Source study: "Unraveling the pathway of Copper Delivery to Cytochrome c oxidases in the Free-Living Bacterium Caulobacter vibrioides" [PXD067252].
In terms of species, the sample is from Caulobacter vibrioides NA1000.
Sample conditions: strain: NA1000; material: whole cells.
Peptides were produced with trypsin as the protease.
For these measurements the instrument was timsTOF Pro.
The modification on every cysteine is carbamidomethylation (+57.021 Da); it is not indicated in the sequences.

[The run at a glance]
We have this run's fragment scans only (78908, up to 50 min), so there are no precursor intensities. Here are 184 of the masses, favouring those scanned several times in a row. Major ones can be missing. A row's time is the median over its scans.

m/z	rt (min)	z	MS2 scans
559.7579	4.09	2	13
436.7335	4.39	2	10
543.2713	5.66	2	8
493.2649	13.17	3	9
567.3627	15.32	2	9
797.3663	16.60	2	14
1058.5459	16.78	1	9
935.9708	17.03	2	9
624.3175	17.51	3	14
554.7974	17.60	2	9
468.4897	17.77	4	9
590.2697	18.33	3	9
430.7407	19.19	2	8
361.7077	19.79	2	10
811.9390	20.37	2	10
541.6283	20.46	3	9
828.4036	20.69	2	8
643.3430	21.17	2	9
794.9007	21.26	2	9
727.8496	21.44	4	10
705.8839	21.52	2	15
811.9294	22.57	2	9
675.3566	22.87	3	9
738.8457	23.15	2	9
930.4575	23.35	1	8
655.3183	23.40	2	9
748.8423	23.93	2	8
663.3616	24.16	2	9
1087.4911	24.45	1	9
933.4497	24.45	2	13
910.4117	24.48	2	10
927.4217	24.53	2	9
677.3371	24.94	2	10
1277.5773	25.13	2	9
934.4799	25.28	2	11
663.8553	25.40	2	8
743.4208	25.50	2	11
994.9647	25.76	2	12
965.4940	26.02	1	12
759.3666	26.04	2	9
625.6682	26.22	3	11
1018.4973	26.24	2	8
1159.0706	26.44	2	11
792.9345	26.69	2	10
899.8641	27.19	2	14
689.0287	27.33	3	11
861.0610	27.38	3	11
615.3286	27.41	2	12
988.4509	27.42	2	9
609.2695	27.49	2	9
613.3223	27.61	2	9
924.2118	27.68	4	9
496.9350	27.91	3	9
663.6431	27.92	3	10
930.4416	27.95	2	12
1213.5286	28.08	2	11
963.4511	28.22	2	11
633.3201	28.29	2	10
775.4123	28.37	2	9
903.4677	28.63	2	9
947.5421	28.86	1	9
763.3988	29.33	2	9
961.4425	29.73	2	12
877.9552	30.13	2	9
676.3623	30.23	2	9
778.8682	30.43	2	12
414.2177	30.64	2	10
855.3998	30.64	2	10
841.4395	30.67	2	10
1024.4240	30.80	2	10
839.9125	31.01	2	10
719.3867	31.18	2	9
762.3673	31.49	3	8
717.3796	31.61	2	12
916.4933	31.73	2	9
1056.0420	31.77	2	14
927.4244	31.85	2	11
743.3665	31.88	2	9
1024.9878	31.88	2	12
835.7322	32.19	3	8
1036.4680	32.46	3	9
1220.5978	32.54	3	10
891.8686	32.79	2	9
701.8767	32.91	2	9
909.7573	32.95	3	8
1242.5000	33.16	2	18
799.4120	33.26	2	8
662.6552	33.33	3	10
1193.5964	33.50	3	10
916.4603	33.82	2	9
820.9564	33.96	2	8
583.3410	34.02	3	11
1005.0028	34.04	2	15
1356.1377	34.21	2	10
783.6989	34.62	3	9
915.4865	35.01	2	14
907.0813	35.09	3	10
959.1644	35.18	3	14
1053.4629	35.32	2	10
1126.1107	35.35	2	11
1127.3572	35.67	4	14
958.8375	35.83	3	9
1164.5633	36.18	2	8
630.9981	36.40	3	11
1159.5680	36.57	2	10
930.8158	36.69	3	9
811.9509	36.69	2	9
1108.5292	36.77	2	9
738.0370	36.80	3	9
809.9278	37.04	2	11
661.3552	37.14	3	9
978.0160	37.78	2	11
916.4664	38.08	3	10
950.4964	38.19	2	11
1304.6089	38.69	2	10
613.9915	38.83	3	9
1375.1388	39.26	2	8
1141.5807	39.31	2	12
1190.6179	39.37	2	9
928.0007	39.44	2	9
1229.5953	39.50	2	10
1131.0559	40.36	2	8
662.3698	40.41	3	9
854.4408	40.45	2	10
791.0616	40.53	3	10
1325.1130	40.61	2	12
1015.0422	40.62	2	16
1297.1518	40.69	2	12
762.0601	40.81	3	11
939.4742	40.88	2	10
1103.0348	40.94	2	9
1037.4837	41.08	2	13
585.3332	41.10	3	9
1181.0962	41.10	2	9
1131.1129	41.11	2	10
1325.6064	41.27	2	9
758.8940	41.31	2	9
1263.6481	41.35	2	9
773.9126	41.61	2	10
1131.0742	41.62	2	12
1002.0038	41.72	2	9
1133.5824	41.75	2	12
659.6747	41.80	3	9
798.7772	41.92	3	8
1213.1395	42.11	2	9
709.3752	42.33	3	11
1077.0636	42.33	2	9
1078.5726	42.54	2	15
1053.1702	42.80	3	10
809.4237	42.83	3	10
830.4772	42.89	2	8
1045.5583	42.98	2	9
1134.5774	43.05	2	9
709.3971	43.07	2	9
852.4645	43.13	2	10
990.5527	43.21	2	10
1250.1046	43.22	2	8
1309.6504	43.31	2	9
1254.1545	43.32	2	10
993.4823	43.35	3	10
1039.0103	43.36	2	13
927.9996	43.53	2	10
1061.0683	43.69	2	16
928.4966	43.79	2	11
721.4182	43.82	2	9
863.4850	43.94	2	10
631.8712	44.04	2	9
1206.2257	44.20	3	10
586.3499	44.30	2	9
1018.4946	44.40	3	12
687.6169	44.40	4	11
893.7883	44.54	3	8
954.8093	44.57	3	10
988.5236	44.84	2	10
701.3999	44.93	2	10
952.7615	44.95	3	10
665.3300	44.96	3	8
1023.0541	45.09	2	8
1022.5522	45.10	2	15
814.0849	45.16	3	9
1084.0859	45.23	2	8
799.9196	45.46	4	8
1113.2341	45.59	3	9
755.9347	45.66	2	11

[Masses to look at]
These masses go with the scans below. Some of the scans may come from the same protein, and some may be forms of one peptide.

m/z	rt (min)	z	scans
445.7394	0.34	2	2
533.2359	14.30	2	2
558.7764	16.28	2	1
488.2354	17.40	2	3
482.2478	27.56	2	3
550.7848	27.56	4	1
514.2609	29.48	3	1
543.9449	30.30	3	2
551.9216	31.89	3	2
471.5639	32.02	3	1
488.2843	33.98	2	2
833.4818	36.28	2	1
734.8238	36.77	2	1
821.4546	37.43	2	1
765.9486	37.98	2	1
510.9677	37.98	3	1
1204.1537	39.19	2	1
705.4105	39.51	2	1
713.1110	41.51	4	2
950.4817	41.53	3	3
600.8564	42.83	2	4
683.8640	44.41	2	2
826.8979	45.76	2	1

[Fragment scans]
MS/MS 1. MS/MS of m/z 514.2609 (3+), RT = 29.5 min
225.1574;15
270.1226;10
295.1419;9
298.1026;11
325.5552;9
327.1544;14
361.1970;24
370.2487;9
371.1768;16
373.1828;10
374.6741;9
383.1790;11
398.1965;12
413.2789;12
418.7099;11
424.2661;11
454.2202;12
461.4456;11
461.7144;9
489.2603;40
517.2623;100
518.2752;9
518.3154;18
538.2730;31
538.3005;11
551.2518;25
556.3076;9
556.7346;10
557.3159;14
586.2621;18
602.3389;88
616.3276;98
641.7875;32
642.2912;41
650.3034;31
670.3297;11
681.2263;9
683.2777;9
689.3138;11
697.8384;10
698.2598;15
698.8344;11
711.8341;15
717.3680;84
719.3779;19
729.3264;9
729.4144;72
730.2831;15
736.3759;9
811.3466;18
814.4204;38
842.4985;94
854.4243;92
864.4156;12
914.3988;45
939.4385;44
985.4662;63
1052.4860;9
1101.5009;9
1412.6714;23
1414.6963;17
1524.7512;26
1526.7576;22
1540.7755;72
Ions assigned: 225.1574 b2-NH3+; 361.1970 y2+; 370.2487 b3+; 418.7099 y6-H2O++; 461.7144 b8-NH3++; 489.2603 y3+; 538.3005 b5-H2O+; 556.3076 b5+; 586.2621 y9++; 602.3389 y4+; 641.7875 y10-NH3++; 642.2912 y10-NH3++ iso1; 650.3034 y10++; 670.3297 b6-NH3+; 697.8384 y11-H2O++; 717.3680 y5+; 854.4243 y6+; 939.4385 b8+; 985.4662 y7+; 1412.6714 y11+; 1540.7755 p+
Ranked matches:
  KLQADMHDIQWR: 99%
Protein: NTF2 superfamily protein (CCNA_03898, A0A0H3ICS7)
Probably co-isolated: SVIIVPADSK (2+, m/z 514.80): 517.2623 y5+; 616.3276 y6+; 729.4144 y7+; 842.4985 y8+

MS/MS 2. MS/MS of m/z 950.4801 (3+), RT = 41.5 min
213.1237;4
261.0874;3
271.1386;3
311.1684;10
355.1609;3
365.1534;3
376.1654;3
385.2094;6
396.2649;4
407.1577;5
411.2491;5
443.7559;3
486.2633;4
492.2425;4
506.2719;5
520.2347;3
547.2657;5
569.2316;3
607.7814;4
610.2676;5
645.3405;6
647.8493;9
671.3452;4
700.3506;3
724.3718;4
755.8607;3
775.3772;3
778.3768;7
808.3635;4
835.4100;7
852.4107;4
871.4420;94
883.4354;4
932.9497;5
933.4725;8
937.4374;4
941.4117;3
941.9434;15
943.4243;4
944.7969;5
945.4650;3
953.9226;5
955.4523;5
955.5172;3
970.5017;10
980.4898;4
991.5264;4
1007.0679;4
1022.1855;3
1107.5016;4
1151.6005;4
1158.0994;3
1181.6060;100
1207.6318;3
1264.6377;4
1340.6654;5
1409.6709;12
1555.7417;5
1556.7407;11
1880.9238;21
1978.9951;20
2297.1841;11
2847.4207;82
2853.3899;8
Ions assigned: 385.2094 b4+; 407.1577 internal NYE; 411.2491 y3+; 645.3405 y5+; 647.8493 y11++; 778.3768 b14++; 871.4420 y7+; 883.4354 b16++; 937.4374 b9+; 944.7969 p-NH3+++; 970.5017 y8+; 1181.6060 y10+; 1409.6709 b13-NH3+; 1555.7417 b14+; 1978.9951 b18+
Ranked matches:
  GIDVNDVSHVINYELPNVPEAYVHR: 90%
Protein: DEAD-box ATP-dependent RNA helicase RhpA (CCNA_00878, A0A0H3C5T6)

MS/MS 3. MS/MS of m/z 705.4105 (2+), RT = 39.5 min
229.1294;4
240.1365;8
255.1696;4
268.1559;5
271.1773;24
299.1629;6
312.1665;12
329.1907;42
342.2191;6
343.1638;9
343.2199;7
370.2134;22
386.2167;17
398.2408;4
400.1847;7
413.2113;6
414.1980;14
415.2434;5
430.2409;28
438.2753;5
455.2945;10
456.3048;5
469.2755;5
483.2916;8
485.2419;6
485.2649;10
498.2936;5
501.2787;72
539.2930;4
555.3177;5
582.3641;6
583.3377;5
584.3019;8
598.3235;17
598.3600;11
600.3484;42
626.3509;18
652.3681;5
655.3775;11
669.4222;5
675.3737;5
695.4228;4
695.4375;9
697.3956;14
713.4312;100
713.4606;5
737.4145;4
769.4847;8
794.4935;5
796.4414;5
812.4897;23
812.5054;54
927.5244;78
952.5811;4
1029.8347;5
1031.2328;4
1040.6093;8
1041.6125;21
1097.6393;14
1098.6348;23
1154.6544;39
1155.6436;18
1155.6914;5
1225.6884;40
Ions assigned: 312.1665 y3-NH3+; 329.1907 y3+; 343.1638 internal GGID; 370.2134 b5+; 398.2408 y8-NH3++; 413.2113 y4-NH3+; 430.2409 y4+; 483.2916 b6+; 501.2787 y5+; 598.3235 b7+; 600.3484 y6+; 695.4228 y7-H2O+; 697.3956 b8+; 713.4312 y7+; 794.4935 y8-H2O+; 812.5054 y8+; 927.5244 y9+; 1040.6093 y10+; 1097.6393 y11+; 1154.6544 y12+; 1225.6884 y13+
Ranked matches:
  ALAGGIDVLVATPGR: 99%
Protein: DEAD-box ATP-dependent RNA helicase RhpA (CCNA_00878, A0A0H3C5T6)

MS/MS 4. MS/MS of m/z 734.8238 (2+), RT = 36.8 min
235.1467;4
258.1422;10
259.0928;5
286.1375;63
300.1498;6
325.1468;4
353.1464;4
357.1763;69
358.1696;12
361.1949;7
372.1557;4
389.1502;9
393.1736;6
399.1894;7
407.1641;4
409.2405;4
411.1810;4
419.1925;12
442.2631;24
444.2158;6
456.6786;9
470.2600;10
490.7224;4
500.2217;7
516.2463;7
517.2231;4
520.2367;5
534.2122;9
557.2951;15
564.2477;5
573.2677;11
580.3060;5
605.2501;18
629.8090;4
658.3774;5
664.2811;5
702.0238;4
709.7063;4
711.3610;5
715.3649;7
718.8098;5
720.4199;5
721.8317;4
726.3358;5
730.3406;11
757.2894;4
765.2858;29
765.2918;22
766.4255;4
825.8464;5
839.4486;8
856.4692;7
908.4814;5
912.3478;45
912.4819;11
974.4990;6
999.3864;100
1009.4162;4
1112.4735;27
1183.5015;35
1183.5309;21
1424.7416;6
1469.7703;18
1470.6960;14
Ions assigned: 258.1422 a3+; 286.1375 b3+; 357.1763 b4+; 419.1925 y3+; 442.2631 a5+; 456.6786 y7++; 470.2600 b5+; 534.2122 y4+; 557.2951 b6+; 605.2501 y5+; 765.2858 y6+; 912.3478 y7+; 999.3864 y8+; 1112.4735 y9+; 1183.5015 y10+
Ranked matches:
  DGIAISFCADDER: 99%
Protein: DEAD-box ATP-dependent RNA helicase RhpA (CCNA_00878, A0A0H3C5T6)

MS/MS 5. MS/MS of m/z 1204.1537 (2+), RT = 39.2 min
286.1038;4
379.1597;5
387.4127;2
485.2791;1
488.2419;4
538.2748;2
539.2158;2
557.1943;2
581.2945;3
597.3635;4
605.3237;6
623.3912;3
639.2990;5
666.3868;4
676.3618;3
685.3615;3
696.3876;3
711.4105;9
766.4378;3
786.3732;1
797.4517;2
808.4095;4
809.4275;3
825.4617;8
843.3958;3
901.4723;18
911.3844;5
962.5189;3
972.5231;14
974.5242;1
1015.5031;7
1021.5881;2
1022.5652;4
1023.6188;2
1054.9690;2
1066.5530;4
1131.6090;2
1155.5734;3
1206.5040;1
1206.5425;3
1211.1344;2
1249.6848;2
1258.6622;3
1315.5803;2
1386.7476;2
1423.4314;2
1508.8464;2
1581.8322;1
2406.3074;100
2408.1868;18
Ions assigned: 597.3635 b6+; 605.3237 y5+; 676.3618 y6+; 711.4105 b7+; 808.4095 b8-H2O+; 901.4723 y8+; 962.5189 y18++; 972.5231 y9+; 1022.5652 b10+; 1249.6848 b12+; 1581.8322 y15+
Ranked matches:
  LAGELLNDPVQVSVAPQATTVER: 65%
  LAGELLNNPVQVSVAPQATTVER picked at isotope +1: 25%
Protein: DEAD-box ATP-dependent RNA helicase RhpA (CCNA_00878, A0A0H3C5T6) (or a close relative), if the peptide is right

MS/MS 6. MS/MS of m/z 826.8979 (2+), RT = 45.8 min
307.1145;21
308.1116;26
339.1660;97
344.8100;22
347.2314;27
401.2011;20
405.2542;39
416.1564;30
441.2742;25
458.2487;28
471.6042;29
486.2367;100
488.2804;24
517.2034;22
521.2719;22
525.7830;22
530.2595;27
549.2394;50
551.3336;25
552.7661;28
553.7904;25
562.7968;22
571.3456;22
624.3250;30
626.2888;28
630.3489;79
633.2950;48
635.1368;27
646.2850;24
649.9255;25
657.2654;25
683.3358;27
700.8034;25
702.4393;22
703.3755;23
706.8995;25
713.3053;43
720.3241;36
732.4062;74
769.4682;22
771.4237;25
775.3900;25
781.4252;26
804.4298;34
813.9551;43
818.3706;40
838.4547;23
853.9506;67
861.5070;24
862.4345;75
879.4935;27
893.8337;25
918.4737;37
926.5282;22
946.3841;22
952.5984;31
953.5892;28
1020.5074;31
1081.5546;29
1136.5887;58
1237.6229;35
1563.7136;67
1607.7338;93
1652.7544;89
Ions assigned: 416.1564 b3+; 517.2034 b4+; 732.4062 y7+; 1136.5887 y10+
Ranked matches:
  NDWTAFWGINMIGK: 75%
  something else: 25%
Protein: TonB-dependent outer membrane receptor (CCNA_01155, A0A0H3C8S1), if the peptide is right

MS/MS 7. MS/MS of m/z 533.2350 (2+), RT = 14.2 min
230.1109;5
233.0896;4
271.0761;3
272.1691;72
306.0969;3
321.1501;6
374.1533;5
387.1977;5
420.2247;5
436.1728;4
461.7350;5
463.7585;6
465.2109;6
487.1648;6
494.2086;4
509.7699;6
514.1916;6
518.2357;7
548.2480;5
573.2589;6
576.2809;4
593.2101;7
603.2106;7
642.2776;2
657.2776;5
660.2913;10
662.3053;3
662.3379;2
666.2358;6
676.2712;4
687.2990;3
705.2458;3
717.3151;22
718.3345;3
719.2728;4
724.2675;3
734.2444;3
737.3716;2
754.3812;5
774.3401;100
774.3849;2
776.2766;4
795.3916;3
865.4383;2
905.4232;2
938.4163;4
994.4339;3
Ions assigned: 272.1691 y2+; 387.1977 y3+; 573.2589 y5+; 642.2776 y6-H2O+; 660.2913 y6+; 717.3151 y7+; 774.3401 y8+; 776.2766 b9-H2O+; 994.4339 y10+
Ranked matches:
  AGYGGSADDPR: 99%
Protein: Esterase lipase Family protein (CCNA_00223, A0A0H3C5F0)

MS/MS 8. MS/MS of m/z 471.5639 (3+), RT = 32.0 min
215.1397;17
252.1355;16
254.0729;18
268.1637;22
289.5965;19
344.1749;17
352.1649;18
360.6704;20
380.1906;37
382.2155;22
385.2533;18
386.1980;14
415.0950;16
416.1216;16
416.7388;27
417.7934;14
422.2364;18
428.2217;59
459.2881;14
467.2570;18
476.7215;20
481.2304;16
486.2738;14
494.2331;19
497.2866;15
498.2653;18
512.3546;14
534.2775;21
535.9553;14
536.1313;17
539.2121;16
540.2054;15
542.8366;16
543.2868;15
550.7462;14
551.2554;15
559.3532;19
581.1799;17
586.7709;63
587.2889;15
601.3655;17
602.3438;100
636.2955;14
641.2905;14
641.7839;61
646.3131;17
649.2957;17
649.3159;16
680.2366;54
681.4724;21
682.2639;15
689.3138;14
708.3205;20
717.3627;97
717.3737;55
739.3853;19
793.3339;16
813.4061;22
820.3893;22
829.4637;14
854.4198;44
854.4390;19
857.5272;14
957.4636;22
Ions assigned: 494.2331 internal HDIQ; 550.7462 y8++; 641.2905 y10-H2O++; 641.7839 y10-NH3++; 717.3627 y5+; 854.4198 y6+
Ranked matches:
  LQADMHDIQWR: 99%
Protein: NTF2 superfamily protein (CCNA_03898, A0A0H3ICS7)

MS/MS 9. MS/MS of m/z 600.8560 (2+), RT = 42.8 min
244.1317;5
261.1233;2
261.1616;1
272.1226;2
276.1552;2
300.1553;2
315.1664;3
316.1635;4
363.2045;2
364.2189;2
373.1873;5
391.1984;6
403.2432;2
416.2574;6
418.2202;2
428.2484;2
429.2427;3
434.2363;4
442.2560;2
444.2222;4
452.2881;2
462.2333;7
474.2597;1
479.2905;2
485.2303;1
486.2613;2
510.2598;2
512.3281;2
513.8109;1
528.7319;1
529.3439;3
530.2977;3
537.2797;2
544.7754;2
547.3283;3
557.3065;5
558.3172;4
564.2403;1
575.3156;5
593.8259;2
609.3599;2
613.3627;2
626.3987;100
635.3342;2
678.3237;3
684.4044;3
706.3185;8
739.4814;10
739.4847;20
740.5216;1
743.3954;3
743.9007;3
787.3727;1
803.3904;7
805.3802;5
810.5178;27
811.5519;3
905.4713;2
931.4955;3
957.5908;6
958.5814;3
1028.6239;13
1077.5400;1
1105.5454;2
Ions assigned: 244.1317 b3+; 363.2045 a4+; 373.1873 b4-H2O+; 391.1984 b4+; 416.2574 y3+; 434.2363 a5+; 444.2222 b5-H2O+; 452.2881 internal PILQ; 462.2333 b5+; 479.2905 y8++; 512.3281 y4-NH3+; 529.3439 y4+; 557.3065 b6-H2O+; 575.3156 b6+; 609.3599 y5-NH3+; 626.3987 y5+; 739.4814 y6+; 810.5178 y7+; 957.5908 y8+; 1028.6239 y9+
Ranked matches:
  TAAFALPILQR: 99%
Protein: DEAD-box ATP-dependent RNA helicase RhpA (CCNA_00878, A0A0H3C5T6)
Probably co-isolated: YRDEAAVIADLLAAKPLSSEDR (4+, m/z 601.57): 564.2403 b4+; 706.3185 b6+; 803.3904 y7+; 805.3802 b7+

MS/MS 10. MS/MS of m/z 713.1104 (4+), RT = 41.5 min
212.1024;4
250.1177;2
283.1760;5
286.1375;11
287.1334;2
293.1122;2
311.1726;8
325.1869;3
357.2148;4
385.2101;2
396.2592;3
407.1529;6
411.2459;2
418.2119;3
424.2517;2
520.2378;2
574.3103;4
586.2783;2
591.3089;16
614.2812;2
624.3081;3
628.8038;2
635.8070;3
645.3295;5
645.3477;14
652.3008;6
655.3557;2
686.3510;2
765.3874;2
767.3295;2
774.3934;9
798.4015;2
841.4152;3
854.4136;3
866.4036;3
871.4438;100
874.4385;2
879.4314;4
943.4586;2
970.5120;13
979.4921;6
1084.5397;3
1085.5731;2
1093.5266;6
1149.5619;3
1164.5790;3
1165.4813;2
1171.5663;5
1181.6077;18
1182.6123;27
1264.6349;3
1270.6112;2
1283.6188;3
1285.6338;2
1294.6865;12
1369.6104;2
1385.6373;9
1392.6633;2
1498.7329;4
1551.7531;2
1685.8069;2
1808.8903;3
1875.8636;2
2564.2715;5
The same neutral mass as scan 2, in a different charge state and at about the same time. Shared peaks include scan 2's b4+, y3+, y5+, y7+, y8+ and y10+.
Ions assigned: 212.1024 internal PN; 286.1375 b3+; 293.1122 internal YE; 311.1726 internal PNV; 325.1869 internal LPN; 357.2148 a4+; 385.2101 b4+; 411.2459 y3+; 520.2378 internal INYE; 574.3103 y4+; 591.3089 y10++; 614.2812 b6+; 645.3477 y5+; 774.3934 y6+; 854.4136 y7-NH3+; 871.4438 y7+; 874.4385 b16-H2O++; 970.5120 y8+; 1084.5397 y9+; 1164.5790 y10-NH3+; 1181.6077 y10+; 1294.6865 y11+; 2564.2715 y22+
Ranked matches:
  GIDVNDVSHVINYELPNVPEAYVHR: 99%
Protein: DEAD-box ATP-dependent RNA helicase RhpA (CCNA_00878, A0A0H3C5T6)

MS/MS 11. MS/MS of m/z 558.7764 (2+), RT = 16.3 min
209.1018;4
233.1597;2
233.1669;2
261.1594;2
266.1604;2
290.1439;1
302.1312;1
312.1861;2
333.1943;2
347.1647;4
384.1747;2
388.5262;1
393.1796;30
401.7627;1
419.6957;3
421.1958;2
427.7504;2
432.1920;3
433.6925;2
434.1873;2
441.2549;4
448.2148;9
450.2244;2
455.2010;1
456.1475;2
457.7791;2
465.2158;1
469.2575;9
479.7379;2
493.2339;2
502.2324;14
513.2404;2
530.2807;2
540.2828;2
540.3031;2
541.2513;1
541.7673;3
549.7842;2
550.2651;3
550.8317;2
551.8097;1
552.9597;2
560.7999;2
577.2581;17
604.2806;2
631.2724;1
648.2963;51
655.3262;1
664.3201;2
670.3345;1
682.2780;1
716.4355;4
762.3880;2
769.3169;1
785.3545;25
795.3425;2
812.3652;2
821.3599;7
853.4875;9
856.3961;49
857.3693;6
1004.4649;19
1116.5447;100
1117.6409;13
Ions assigned: 209.1018 internal AH; 233.1669 a2+; 261.1594 b2+; 290.1439 y2+; 347.1647 y3+; 384.1747 y7-H2O++; 393.1796 y7++; 419.6957 y8-H2O++; 448.2148 y4+; 469.2575 b4+; 493.2339 y9-H2O++; 502.2324 y9++; 540.2828 b5+; 550.2651 p-NH3++; 577.2581 y5+; 631.2724 y6-NH3+; 648.2963 y6+; 785.3545 y7+; 856.3961 y8+; 1116.5447 p+
Ranked matches:
  IFAHAETGDR: 99%
Protein: NTF2 superfamily protein (CCNA_03898, A0A0H3ICS7)

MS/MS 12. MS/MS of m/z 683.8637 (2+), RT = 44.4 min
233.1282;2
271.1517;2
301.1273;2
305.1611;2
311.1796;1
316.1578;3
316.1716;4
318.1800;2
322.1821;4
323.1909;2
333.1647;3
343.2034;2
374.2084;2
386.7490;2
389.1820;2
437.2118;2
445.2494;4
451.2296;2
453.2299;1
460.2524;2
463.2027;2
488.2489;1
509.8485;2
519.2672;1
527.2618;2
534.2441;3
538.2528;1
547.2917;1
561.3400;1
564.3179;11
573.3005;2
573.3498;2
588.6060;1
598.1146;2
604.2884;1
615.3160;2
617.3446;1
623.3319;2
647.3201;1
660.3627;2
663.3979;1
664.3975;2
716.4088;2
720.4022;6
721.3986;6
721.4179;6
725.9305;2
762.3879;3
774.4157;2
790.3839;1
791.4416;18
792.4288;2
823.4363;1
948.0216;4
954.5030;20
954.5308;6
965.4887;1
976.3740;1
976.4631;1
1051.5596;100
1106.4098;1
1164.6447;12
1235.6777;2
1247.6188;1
Ions assigned: 305.1611 y2-NH3+; 316.1716 b3+; 322.1821 y2+; 374.2084 internal LPY; 389.1820 internal PYAG; 451.2296 y3+; 488.2489 internal PYAGV; 547.2917 y4-NH3+; 564.3179 y4+; 647.3201 b6+; 720.4022 y6+; 774.4157 y7-NH3+; 791.4416 y7+; 954.5030 y8+; 1051.5596 y9+; 1164.6447 y10+; 1235.6777 y11+
Ranked matches:
  MALPYAGVLEFR: 99%
Protein: NTF2 superfamily protein (CCNA_03898, A0A0H3ICS7)

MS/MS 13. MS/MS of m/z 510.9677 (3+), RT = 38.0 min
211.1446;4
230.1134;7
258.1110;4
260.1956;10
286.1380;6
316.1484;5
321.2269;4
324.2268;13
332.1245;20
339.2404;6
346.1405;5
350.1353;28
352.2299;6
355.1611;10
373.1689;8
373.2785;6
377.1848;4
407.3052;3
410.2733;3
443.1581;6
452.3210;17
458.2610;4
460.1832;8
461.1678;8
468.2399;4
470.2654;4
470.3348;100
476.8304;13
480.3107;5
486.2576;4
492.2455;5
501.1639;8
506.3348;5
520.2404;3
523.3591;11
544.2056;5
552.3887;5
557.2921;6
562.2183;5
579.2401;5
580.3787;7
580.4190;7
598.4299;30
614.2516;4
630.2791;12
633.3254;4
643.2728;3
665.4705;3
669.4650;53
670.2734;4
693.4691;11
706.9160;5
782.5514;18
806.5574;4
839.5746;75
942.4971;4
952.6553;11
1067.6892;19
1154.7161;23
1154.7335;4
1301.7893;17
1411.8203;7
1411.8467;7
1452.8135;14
Ions assigned: 211.1446 internal PL; 230.1134 b2+; 260.1956 y2+; 286.1380 internal DLG; 316.1484 internal SDL; 324.2268 internal PLL; 332.1245 internal FSD-H2O; 339.2404 internal KPL; 350.1353 internal FSD; 373.2785 y3+; 377.1848 b3+; 452.3210 y4-H2O+; 470.3348 y4+; 476.8304 y9++; 562.2183 b5-NH3+; 579.2401 b5+; 598.4299 y5+; 669.4650 y6+; 706.9160 y13-NH3++; 782.5514 y7+; 839.5746 y8+; 952.6553 y9+; 1067.6892 y10+; 1154.7161 y11+; 1301.7893 y12+; 1411.8203 y13-H2O+
Ranked matches:
  TQFSDLGLAKPLLK: 99%
Protein: DEAD-box ATP-dependent RNA helicase RhpA (CCNA_00878, A0A0H3C5T6)

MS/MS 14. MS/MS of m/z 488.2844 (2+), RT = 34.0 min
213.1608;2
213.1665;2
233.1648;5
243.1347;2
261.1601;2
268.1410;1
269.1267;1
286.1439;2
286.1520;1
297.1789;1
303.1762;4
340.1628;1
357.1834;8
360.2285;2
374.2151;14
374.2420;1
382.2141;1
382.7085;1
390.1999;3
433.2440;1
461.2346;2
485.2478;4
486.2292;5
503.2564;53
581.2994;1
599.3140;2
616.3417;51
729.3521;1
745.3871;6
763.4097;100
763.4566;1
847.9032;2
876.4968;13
Ions assigned: 213.1608 b2+; 233.1648 internal LF-CO; 243.1347 internal IE; 261.1601 internal LF; 286.1520 y2-NH3+; 303.1762 y2+; 357.1834 y3-NH3+; 360.2285 b3+; 374.2151 y3+; 374.2420 internal LFI; 382.2141 y6++; 390.1999 internal FIE; 485.2478 y4-H2O+; 486.2292 y4-NH3+; 503.2564 y4+; 599.3140 y5-NH3+; 616.3417 y5+; 763.4097 y6+; 876.4968 y7+
Ranked matches:
  VLFIEAQR: 99%
Protein: DEAD-box ATP-dependent RNA helicase RhpA (CCNA_00878, A0A0H3C5T6)

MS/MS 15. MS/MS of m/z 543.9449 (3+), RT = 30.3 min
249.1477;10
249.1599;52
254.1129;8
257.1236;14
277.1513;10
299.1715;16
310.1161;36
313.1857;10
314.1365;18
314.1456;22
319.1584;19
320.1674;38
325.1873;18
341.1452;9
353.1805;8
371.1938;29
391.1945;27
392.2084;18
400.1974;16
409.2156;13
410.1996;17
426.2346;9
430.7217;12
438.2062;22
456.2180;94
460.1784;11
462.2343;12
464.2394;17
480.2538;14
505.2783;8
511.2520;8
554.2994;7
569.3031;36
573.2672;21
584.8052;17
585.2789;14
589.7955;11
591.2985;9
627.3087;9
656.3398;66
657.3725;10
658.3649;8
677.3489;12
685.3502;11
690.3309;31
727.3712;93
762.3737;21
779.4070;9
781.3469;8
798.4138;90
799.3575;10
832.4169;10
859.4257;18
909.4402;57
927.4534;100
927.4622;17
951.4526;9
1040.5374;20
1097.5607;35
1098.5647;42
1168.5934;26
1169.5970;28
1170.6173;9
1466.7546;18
Ions assigned: 249.1599 a2+; 257.1236 internal NAA; 277.1513 b2+; 299.1715 internal LNA; 310.1161 internal HGD; 313.1857 internal AAGI; 314.1456 internal NAAG; 319.1584 y3+; 371.1938 internal AGIE; 391.1945 b3+; 409.2156 internal ASIH; 438.2062 y4-H2O+; 456.2180 y4+; 462.2343 b4+; 464.2394 y9++; 569.3031 y5+; 573.2672 b6-NH3+; 584.8052 y12++; 656.3398 y6+; 677.3489 y14++; 727.3712 y7+; 798.4138 y8+; 832.4169 b8+; 909.4402 y9-H2O+; 927.4534 y9+; 1040.5374 y10+; 1097.5607 y11+; 1098.5647 y11+ iso1; 1168.5934 y12+; 1169.5970 y12+ iso1; 1466.7546 y15+
Ranked matches:
  YLNAAGIEAASIHGDK: 99%
Protein: DEAD-box ATP-dependent RNA helicase RhpA (CCNA_00878, A0A0H3C5T6)

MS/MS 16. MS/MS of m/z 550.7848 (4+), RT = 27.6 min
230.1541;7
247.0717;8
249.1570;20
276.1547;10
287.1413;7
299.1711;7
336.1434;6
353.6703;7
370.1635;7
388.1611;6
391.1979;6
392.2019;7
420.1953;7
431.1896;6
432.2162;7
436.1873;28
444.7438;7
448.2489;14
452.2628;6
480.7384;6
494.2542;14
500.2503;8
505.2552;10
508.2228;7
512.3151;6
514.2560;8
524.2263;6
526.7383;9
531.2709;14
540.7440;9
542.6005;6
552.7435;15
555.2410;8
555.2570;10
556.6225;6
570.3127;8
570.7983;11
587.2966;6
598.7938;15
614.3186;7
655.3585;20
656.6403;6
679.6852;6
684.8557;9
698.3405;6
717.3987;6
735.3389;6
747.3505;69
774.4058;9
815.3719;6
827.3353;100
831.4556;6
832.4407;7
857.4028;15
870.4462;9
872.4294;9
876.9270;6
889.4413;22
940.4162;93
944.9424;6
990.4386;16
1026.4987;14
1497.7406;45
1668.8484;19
Against scan 15, this peptide measures about 570.30 Da heavier. The peaks in common include scan 15's b3+. Shifted by that mass: scan 15's y3+ to 889.4413 (y8+ here), y4+ to 1026.4987 (y9+ here), y9+ to 1497.7406 (y14+ here).
Ions assigned: 249.1570 a2+; 391.1979 b3+; 556.6225 y16+++; 614.3186 b18+++; 679.6852 y20+++; 684.8557 b14++; 717.3987 y6+; 832.4407 y7+; 872.4294 y8-NH3+; 889.4413 y8+; 1026.4987 y9+; 1497.7406 y14+
Ranked matches:
  YLNAAGIEAASIHGDKTQGQR: 90%
Protein: DEAD-box ATP-dependent RNA helicase RhpA (CCNA_00878, A0A0H3C5T6)

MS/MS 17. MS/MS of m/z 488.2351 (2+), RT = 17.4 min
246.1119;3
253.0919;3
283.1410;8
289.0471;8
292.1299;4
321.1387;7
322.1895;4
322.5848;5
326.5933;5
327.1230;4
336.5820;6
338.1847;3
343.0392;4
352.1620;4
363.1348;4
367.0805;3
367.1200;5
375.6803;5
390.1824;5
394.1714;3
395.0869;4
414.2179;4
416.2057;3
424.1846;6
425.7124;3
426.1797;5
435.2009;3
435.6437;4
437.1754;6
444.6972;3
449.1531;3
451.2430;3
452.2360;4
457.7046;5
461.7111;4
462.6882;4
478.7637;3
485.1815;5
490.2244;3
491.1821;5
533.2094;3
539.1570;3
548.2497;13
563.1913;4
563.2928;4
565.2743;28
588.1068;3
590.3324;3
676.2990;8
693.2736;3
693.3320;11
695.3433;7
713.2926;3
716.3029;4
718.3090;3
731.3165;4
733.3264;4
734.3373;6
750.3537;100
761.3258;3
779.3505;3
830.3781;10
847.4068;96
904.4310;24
Ions assigned: 283.1410 b4+; 322.1895 y2+; 375.6803 y6++; 394.1714 b5-NH3+; 548.2497 y4-NH3+; 565.2743 y4+; 693.3320 y5+; 733.3264 y6-NH3+; 750.3537 y6+; 830.3781 y7-NH3+; 847.4068 y7+; 904.4310 y8+
Ranked matches:
  AGPGQNEFR: 99%
Protein: DEAD-box ATP-dependent RNA helicase RhpA (CCNA_00878, A0A0H3C5T6)

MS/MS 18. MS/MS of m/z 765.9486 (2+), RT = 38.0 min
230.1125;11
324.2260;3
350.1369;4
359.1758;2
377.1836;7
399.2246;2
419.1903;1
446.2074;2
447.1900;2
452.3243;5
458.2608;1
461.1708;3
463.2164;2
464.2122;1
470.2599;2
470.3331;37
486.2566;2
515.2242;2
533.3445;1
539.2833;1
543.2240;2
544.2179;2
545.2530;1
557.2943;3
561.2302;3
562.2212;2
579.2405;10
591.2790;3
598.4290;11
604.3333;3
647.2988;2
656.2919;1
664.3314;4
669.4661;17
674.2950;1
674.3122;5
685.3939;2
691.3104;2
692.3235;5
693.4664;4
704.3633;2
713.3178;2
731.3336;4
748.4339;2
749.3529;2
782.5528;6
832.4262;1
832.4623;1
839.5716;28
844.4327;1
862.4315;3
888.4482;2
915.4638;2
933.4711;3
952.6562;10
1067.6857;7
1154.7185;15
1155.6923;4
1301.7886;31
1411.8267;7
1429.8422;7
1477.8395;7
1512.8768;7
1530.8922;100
Same neutral mass as scan 13, in a different charge state and at about the same time. Shared peaks include scan 13's y5+, y6+, y7+, y8+, y9+, y10+, y11+ and y12+.
Ions assigned: 230.1125 b2+; 324.2260 internal PLL; 350.1369 internal FSD; 359.1758 b3-H2O+; 377.1836 b3+; 399.2246 internal DLGL; 446.2074 b4-H2O+; 447.1900 b4-NH3+; 452.3243 y4-H2O+; 463.2164 internal FSDL; 464.2122 b4+; 470.3331 y4+; 561.2302 b5-H2O+; 562.2212 b5-NH3+; 579.2405 b5+; 598.4290 y5+; 664.3314 a6+; 669.4661 y6+; 674.3122 b6-H2O+; 692.3235 b6+; 731.3336 b7-H2O+; 749.3529 b7+; 782.5528 y7+; 839.5716 y8+; 844.4327 b8-H2O+; 862.4315 b8+; 915.4638 b9-H2O+; 933.4711 b9+; 952.6562 y9+; 1067.6857 y10+; 1154.7185 y11+; 1301.7886 y12+; 1411.8267 y13-H2O+; 1429.8422 y13+; 1530.8922 p+
Ranked matches:
  TQFSDLGLAKPLLK: 99%
Protein: DEAD-box ATP-dependent RNA helicase RhpA (CCNA_00878, A0A0H3C5T6)

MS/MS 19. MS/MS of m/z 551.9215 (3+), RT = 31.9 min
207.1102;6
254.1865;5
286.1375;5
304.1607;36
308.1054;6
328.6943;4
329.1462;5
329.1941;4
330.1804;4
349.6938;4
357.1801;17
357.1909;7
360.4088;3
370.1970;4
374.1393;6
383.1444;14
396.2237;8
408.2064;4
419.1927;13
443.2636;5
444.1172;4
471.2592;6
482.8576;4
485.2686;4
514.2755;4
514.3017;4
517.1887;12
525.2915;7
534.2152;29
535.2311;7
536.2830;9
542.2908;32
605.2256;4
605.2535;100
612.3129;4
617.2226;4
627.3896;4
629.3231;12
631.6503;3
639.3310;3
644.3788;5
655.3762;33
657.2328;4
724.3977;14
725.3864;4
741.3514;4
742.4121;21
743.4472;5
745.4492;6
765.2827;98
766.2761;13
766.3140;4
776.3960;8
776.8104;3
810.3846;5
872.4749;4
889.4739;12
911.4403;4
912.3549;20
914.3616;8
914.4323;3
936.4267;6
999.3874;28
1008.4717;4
Compared with scan 4, the neutral mass is about 185.11 Da heavier. Shared peaks include scan 4's y3+, y4+, y5+, y6+, y7+ and y8+. Moved by the same mass: scan 4's b3+ to 471.2592 (b5+ here), b4+ to 542.2908 (b6+ here), b5+ to 655.3762 (b7+ here), b6+ to 742.4121 (b8+ here).
Ions assigned: 286.1375 internal DGI; 304.1607 y2+; 308.1054 internal FC; 374.1393 y6-H2O++; 383.1444 y6++; 419.1927 y3+; 443.2636 a5+; 471.2592 b5+; 514.3017 a6+; 517.1887 y4-NH3+; 534.2152 y4+; 542.2908 b6+; 605.2535 y5+; 655.3762 b7+; 724.3977 b8-H2O+; 725.3864 b8-NH3+; 742.4121 b8+; 765.2827 y6+; 889.4739 b9+; 912.3549 y7+; 999.3874 y8+
Ranked matches:
  GKDGIAISFCADDER: 99%
Protein: DEAD-box ATP-dependent RNA helicase RhpA (CCNA_00878, A0A0H3C5T6)

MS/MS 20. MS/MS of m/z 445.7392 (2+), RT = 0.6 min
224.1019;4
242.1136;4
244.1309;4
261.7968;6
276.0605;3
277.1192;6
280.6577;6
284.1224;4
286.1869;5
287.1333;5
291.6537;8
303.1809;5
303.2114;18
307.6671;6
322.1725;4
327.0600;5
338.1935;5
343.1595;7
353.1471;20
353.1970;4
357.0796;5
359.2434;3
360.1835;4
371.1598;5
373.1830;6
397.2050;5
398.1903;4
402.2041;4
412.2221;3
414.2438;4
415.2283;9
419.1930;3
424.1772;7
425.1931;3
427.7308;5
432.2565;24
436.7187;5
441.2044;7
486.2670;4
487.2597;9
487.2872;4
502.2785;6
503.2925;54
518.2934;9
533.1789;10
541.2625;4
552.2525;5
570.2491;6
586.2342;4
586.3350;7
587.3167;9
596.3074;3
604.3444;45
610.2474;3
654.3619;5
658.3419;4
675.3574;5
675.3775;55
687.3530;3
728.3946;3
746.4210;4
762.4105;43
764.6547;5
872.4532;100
Ions assigned: 244.1309 internal ATA; 286.1869 y2-NH3+; 287.1333 b3+; 303.2114 y2+; 338.1935 y6++; 371.1598 b4-NH3+; 414.2438 y3-H2O+; 415.2283 y3-NH3+; 432.2565 y3+; 441.2044 b5-H2O+; 486.2670 y4-NH3+; 503.2925 y4+; 570.2491 b6-H2O+; 586.3350 y5-H2O+; 587.3167 y5-NH3+; 604.3444 y5+; 658.3419 y6-NH3+; 675.3775 y6+; 762.4105 y7+
Ranked matches:
  QSATAEKR: 99%
Protein: DEAD-box ATP-dependent RNA helicase RhpA (CCNA_00878, A0A0H3C5T6)

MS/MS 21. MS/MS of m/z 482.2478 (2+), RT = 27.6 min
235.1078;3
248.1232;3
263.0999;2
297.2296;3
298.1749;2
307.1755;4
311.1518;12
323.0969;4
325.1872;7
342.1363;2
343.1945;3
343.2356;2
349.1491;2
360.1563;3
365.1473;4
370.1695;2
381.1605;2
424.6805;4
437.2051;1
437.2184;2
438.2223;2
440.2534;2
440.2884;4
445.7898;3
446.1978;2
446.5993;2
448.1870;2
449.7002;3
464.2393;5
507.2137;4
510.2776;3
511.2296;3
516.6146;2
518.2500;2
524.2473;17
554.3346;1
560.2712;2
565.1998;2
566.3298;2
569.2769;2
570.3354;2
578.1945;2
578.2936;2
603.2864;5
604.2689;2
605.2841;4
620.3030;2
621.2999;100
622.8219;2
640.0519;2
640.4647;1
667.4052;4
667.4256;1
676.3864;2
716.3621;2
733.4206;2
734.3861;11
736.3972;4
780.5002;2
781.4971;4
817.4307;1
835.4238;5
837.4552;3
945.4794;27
Ions assigned: 235.1078 internal SF; 298.1749 internal IPS; 311.1518 y5++; 325.1872 b3-H2O+; 343.1945 b3+; 437.2184 y3+; 440.2534 b4+; 507.2137 y4-NH3+; 524.2473 y4+; 603.2864 y5-H2O+; 604.2689 y5-NH3+; 621.2999 y5+; 716.3621 y6-H2O+; 734.3861 y6+; 817.4307 y7-H2O+; 835.4238 y7+
Ranked matches:
  QTIPSFDR: 99%
Protein: DEAD-box ATP-dependent RNA helicase RhpA (CCNA_00878, A0A0H3C5T6)

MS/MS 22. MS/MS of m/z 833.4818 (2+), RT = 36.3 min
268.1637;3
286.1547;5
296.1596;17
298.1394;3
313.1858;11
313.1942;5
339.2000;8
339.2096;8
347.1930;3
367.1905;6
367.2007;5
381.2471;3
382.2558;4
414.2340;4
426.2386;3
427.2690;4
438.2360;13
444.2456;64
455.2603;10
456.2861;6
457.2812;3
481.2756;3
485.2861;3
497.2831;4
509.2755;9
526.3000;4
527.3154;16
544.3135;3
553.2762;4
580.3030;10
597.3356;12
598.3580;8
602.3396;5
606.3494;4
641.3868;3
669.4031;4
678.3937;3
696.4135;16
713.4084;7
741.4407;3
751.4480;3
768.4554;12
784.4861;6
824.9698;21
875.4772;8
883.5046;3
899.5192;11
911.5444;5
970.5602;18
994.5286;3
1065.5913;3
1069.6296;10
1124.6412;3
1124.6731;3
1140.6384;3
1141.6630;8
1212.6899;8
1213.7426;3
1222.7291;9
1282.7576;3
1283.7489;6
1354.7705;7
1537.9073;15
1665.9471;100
Ions assigned: 268.1637 internal VPA; 296.1596 b3-NH3+; 298.1394 internal PAE; 313.1858 b3+; 347.1930 y3+; 367.2007 b4-NH3+; 381.2471 internal LVPA; 414.2340 internal VADK; 426.2386 y4-H2O+; 427.2690 a5+; 438.2360 b5-NH3+; 444.2456 y4+; 455.2603 b5+; 509.2755 b6-NH3+; 526.3000 b6+; 580.3030 b7-NH3+; 597.3356 b7+; 606.3494 y12++; 678.3937 b8-H2O+; 696.4135 b8+; 784.4861 y7+; 824.9698 p-NH3++; 899.5192 y8+; 970.5602 y9+; 1069.6296 y10+; 1222.7291 b13+; 1282.7576 y13+; 1537.9073 y16+; 1665.9471 p+
Ranked matches:
  QLAAAAAVADKLVPAEK: 99%
Protein: DEAD-box ATP-dependent RNA helicase RhpA (CCNA_00878, A0A0H3C5T6)

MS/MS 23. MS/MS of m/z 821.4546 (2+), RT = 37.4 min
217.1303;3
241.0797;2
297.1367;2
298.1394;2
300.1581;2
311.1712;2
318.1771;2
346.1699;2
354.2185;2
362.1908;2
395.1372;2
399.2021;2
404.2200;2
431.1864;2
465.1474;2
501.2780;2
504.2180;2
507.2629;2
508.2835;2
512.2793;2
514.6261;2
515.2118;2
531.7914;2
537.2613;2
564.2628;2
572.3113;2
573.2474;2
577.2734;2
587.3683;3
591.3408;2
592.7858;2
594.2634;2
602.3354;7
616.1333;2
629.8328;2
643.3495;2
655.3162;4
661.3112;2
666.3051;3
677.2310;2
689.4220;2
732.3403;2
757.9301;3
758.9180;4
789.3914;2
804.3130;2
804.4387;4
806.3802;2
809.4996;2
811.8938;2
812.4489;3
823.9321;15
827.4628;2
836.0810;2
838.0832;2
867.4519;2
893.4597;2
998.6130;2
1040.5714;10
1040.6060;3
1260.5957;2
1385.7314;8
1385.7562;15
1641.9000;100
Ions assigned: 354.2185 b4+; 501.2780 b5+; 512.2793 y9-NH3++; 602.3354 b6+; 812.4489 p-H2O++; 1040.5714 y9+; 1385.7314 y12+; 1641.9000 p+
Ranked matches:
  AGKPFTPQVEALLDR: 90%
Protein: NTF2 superfamily protein (CCNA_03898, A0A0H3ICS7)

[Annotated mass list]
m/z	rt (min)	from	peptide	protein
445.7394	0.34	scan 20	QSATAEKR	DEAD-box ATP-dependent RNA helicase RhpA (A0A0H3C5T6)
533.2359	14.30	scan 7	AGYGGSADDPR	Esterase lipase Family protein (A0A0H3C5F0)
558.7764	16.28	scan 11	IFAHAETGDR	NTF2 superfamily protein (A0A0H3ICS7)
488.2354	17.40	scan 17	AGPGQNEFR	DEAD-box ATP-dependent RNA helicase RhpA (A0A0H3C5T6)
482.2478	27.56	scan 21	QTIPSFDR	DEAD-box ATP-dependent RNA helicase RhpA (A0A0H3C5T6)
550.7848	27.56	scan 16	YLNAAGIEAASIHGDKTQGQR	DEAD-box ATP-dependent RNA helicase RhpA (A0A0H3C5T6)
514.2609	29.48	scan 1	KLQADMHDIQWR	NTF2 superfamily protein (A0A0H3ICS7)
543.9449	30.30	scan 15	YLNAAGIEAASIHGDK	DEAD-box ATP-dependent RNA helicase RhpA (A0A0H3C5T6)
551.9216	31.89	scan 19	GKDGIAISFCADDER	DEAD-box ATP-dependent RNA helicase RhpA (A0A0H3C5T6)
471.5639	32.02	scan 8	LQADMHDIQWR	NTF2 superfamily protein (A0A0H3ICS7)
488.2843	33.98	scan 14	VLFIEAQR	DEAD-box ATP-dependent RNA helicase RhpA (A0A0H3C5T6)
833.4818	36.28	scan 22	QLAAAAAVADKLVPAEK	DEAD-box ATP-dependent RNA helicase RhpA (A0A0H3C5T6)
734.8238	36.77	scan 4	DGIAISFCADDER	DEAD-box ATP-dependent RNA helicase RhpA (A0A0H3C5T6)
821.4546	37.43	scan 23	AGKPFTPQVEALLDR	NTF2 superfamily protein (A0A0H3ICS7)
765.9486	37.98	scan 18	TQFSDLGLAKPLLK	DEAD-box ATP-dependent RNA helicase RhpA (A0A0H3C5T6)
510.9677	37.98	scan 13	TQFSDLGLAKPLLK	DEAD-box ATP-dependent RNA helicase RhpA (A0A0H3C5T6)
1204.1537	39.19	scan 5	LAGELLNDPVQVSVAPQATTVER (uncertain)	DEAD-box ATP-dependent RNA helicase RhpA (A0A0H3C5T6) (or a close relative), if the peptide is right
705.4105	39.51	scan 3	ALAGGIDVLVATPGR	DEAD-box ATP-dependent RNA helicase RhpA (A0A0H3C5T6)
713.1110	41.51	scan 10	GIDVNDVSHVINYELPNVPEAYVHR	DEAD-box ATP-dependent RNA helicase RhpA (A0A0H3C5T6)
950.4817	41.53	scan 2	GIDVNDVSHVINYELPNVPEAYVHR	DEAD-box ATP-dependent RNA helicase RhpA (A0A0H3C5T6)
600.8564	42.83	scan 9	TAAFALPILQR	DEAD-box ATP-dependent RNA helicase RhpA (A0A0H3C5T6)
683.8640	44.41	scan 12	MALPYAGVLEFR	NTF2 superfamily protein (A0A0H3ICS7)
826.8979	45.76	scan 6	NDWTAFWGINMIGK (uncertain)	TonB-dependent outer membrane receptor (A0A0H3C8S1), if the peptide is right

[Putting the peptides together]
- Scans 1, 8, 11, 12 and 23: 5 peptides of NTF2 superfamily protein (CCNA_03898, A0A0H3ICS7). These scans cover residues 55-76, 93-104 and 125-139 of its 145 residues.
- Scans 2, 3, 4, 9, 10, 13, 14, 15, 16, 17, 18, 19, 20, 21 and 22: 13 peptides of DEAD-box ATP-dependent RNA helicase RhpA (CCNA_00878, A0A0H3C5T6). These scans cover residues 2-15, 53-63, 121-135, 224-231, 264-284, 308-332, 340-354, 366-373, 378-394, 451-459 and 464-471 of its 476 residues. Scan 5 may belong here too.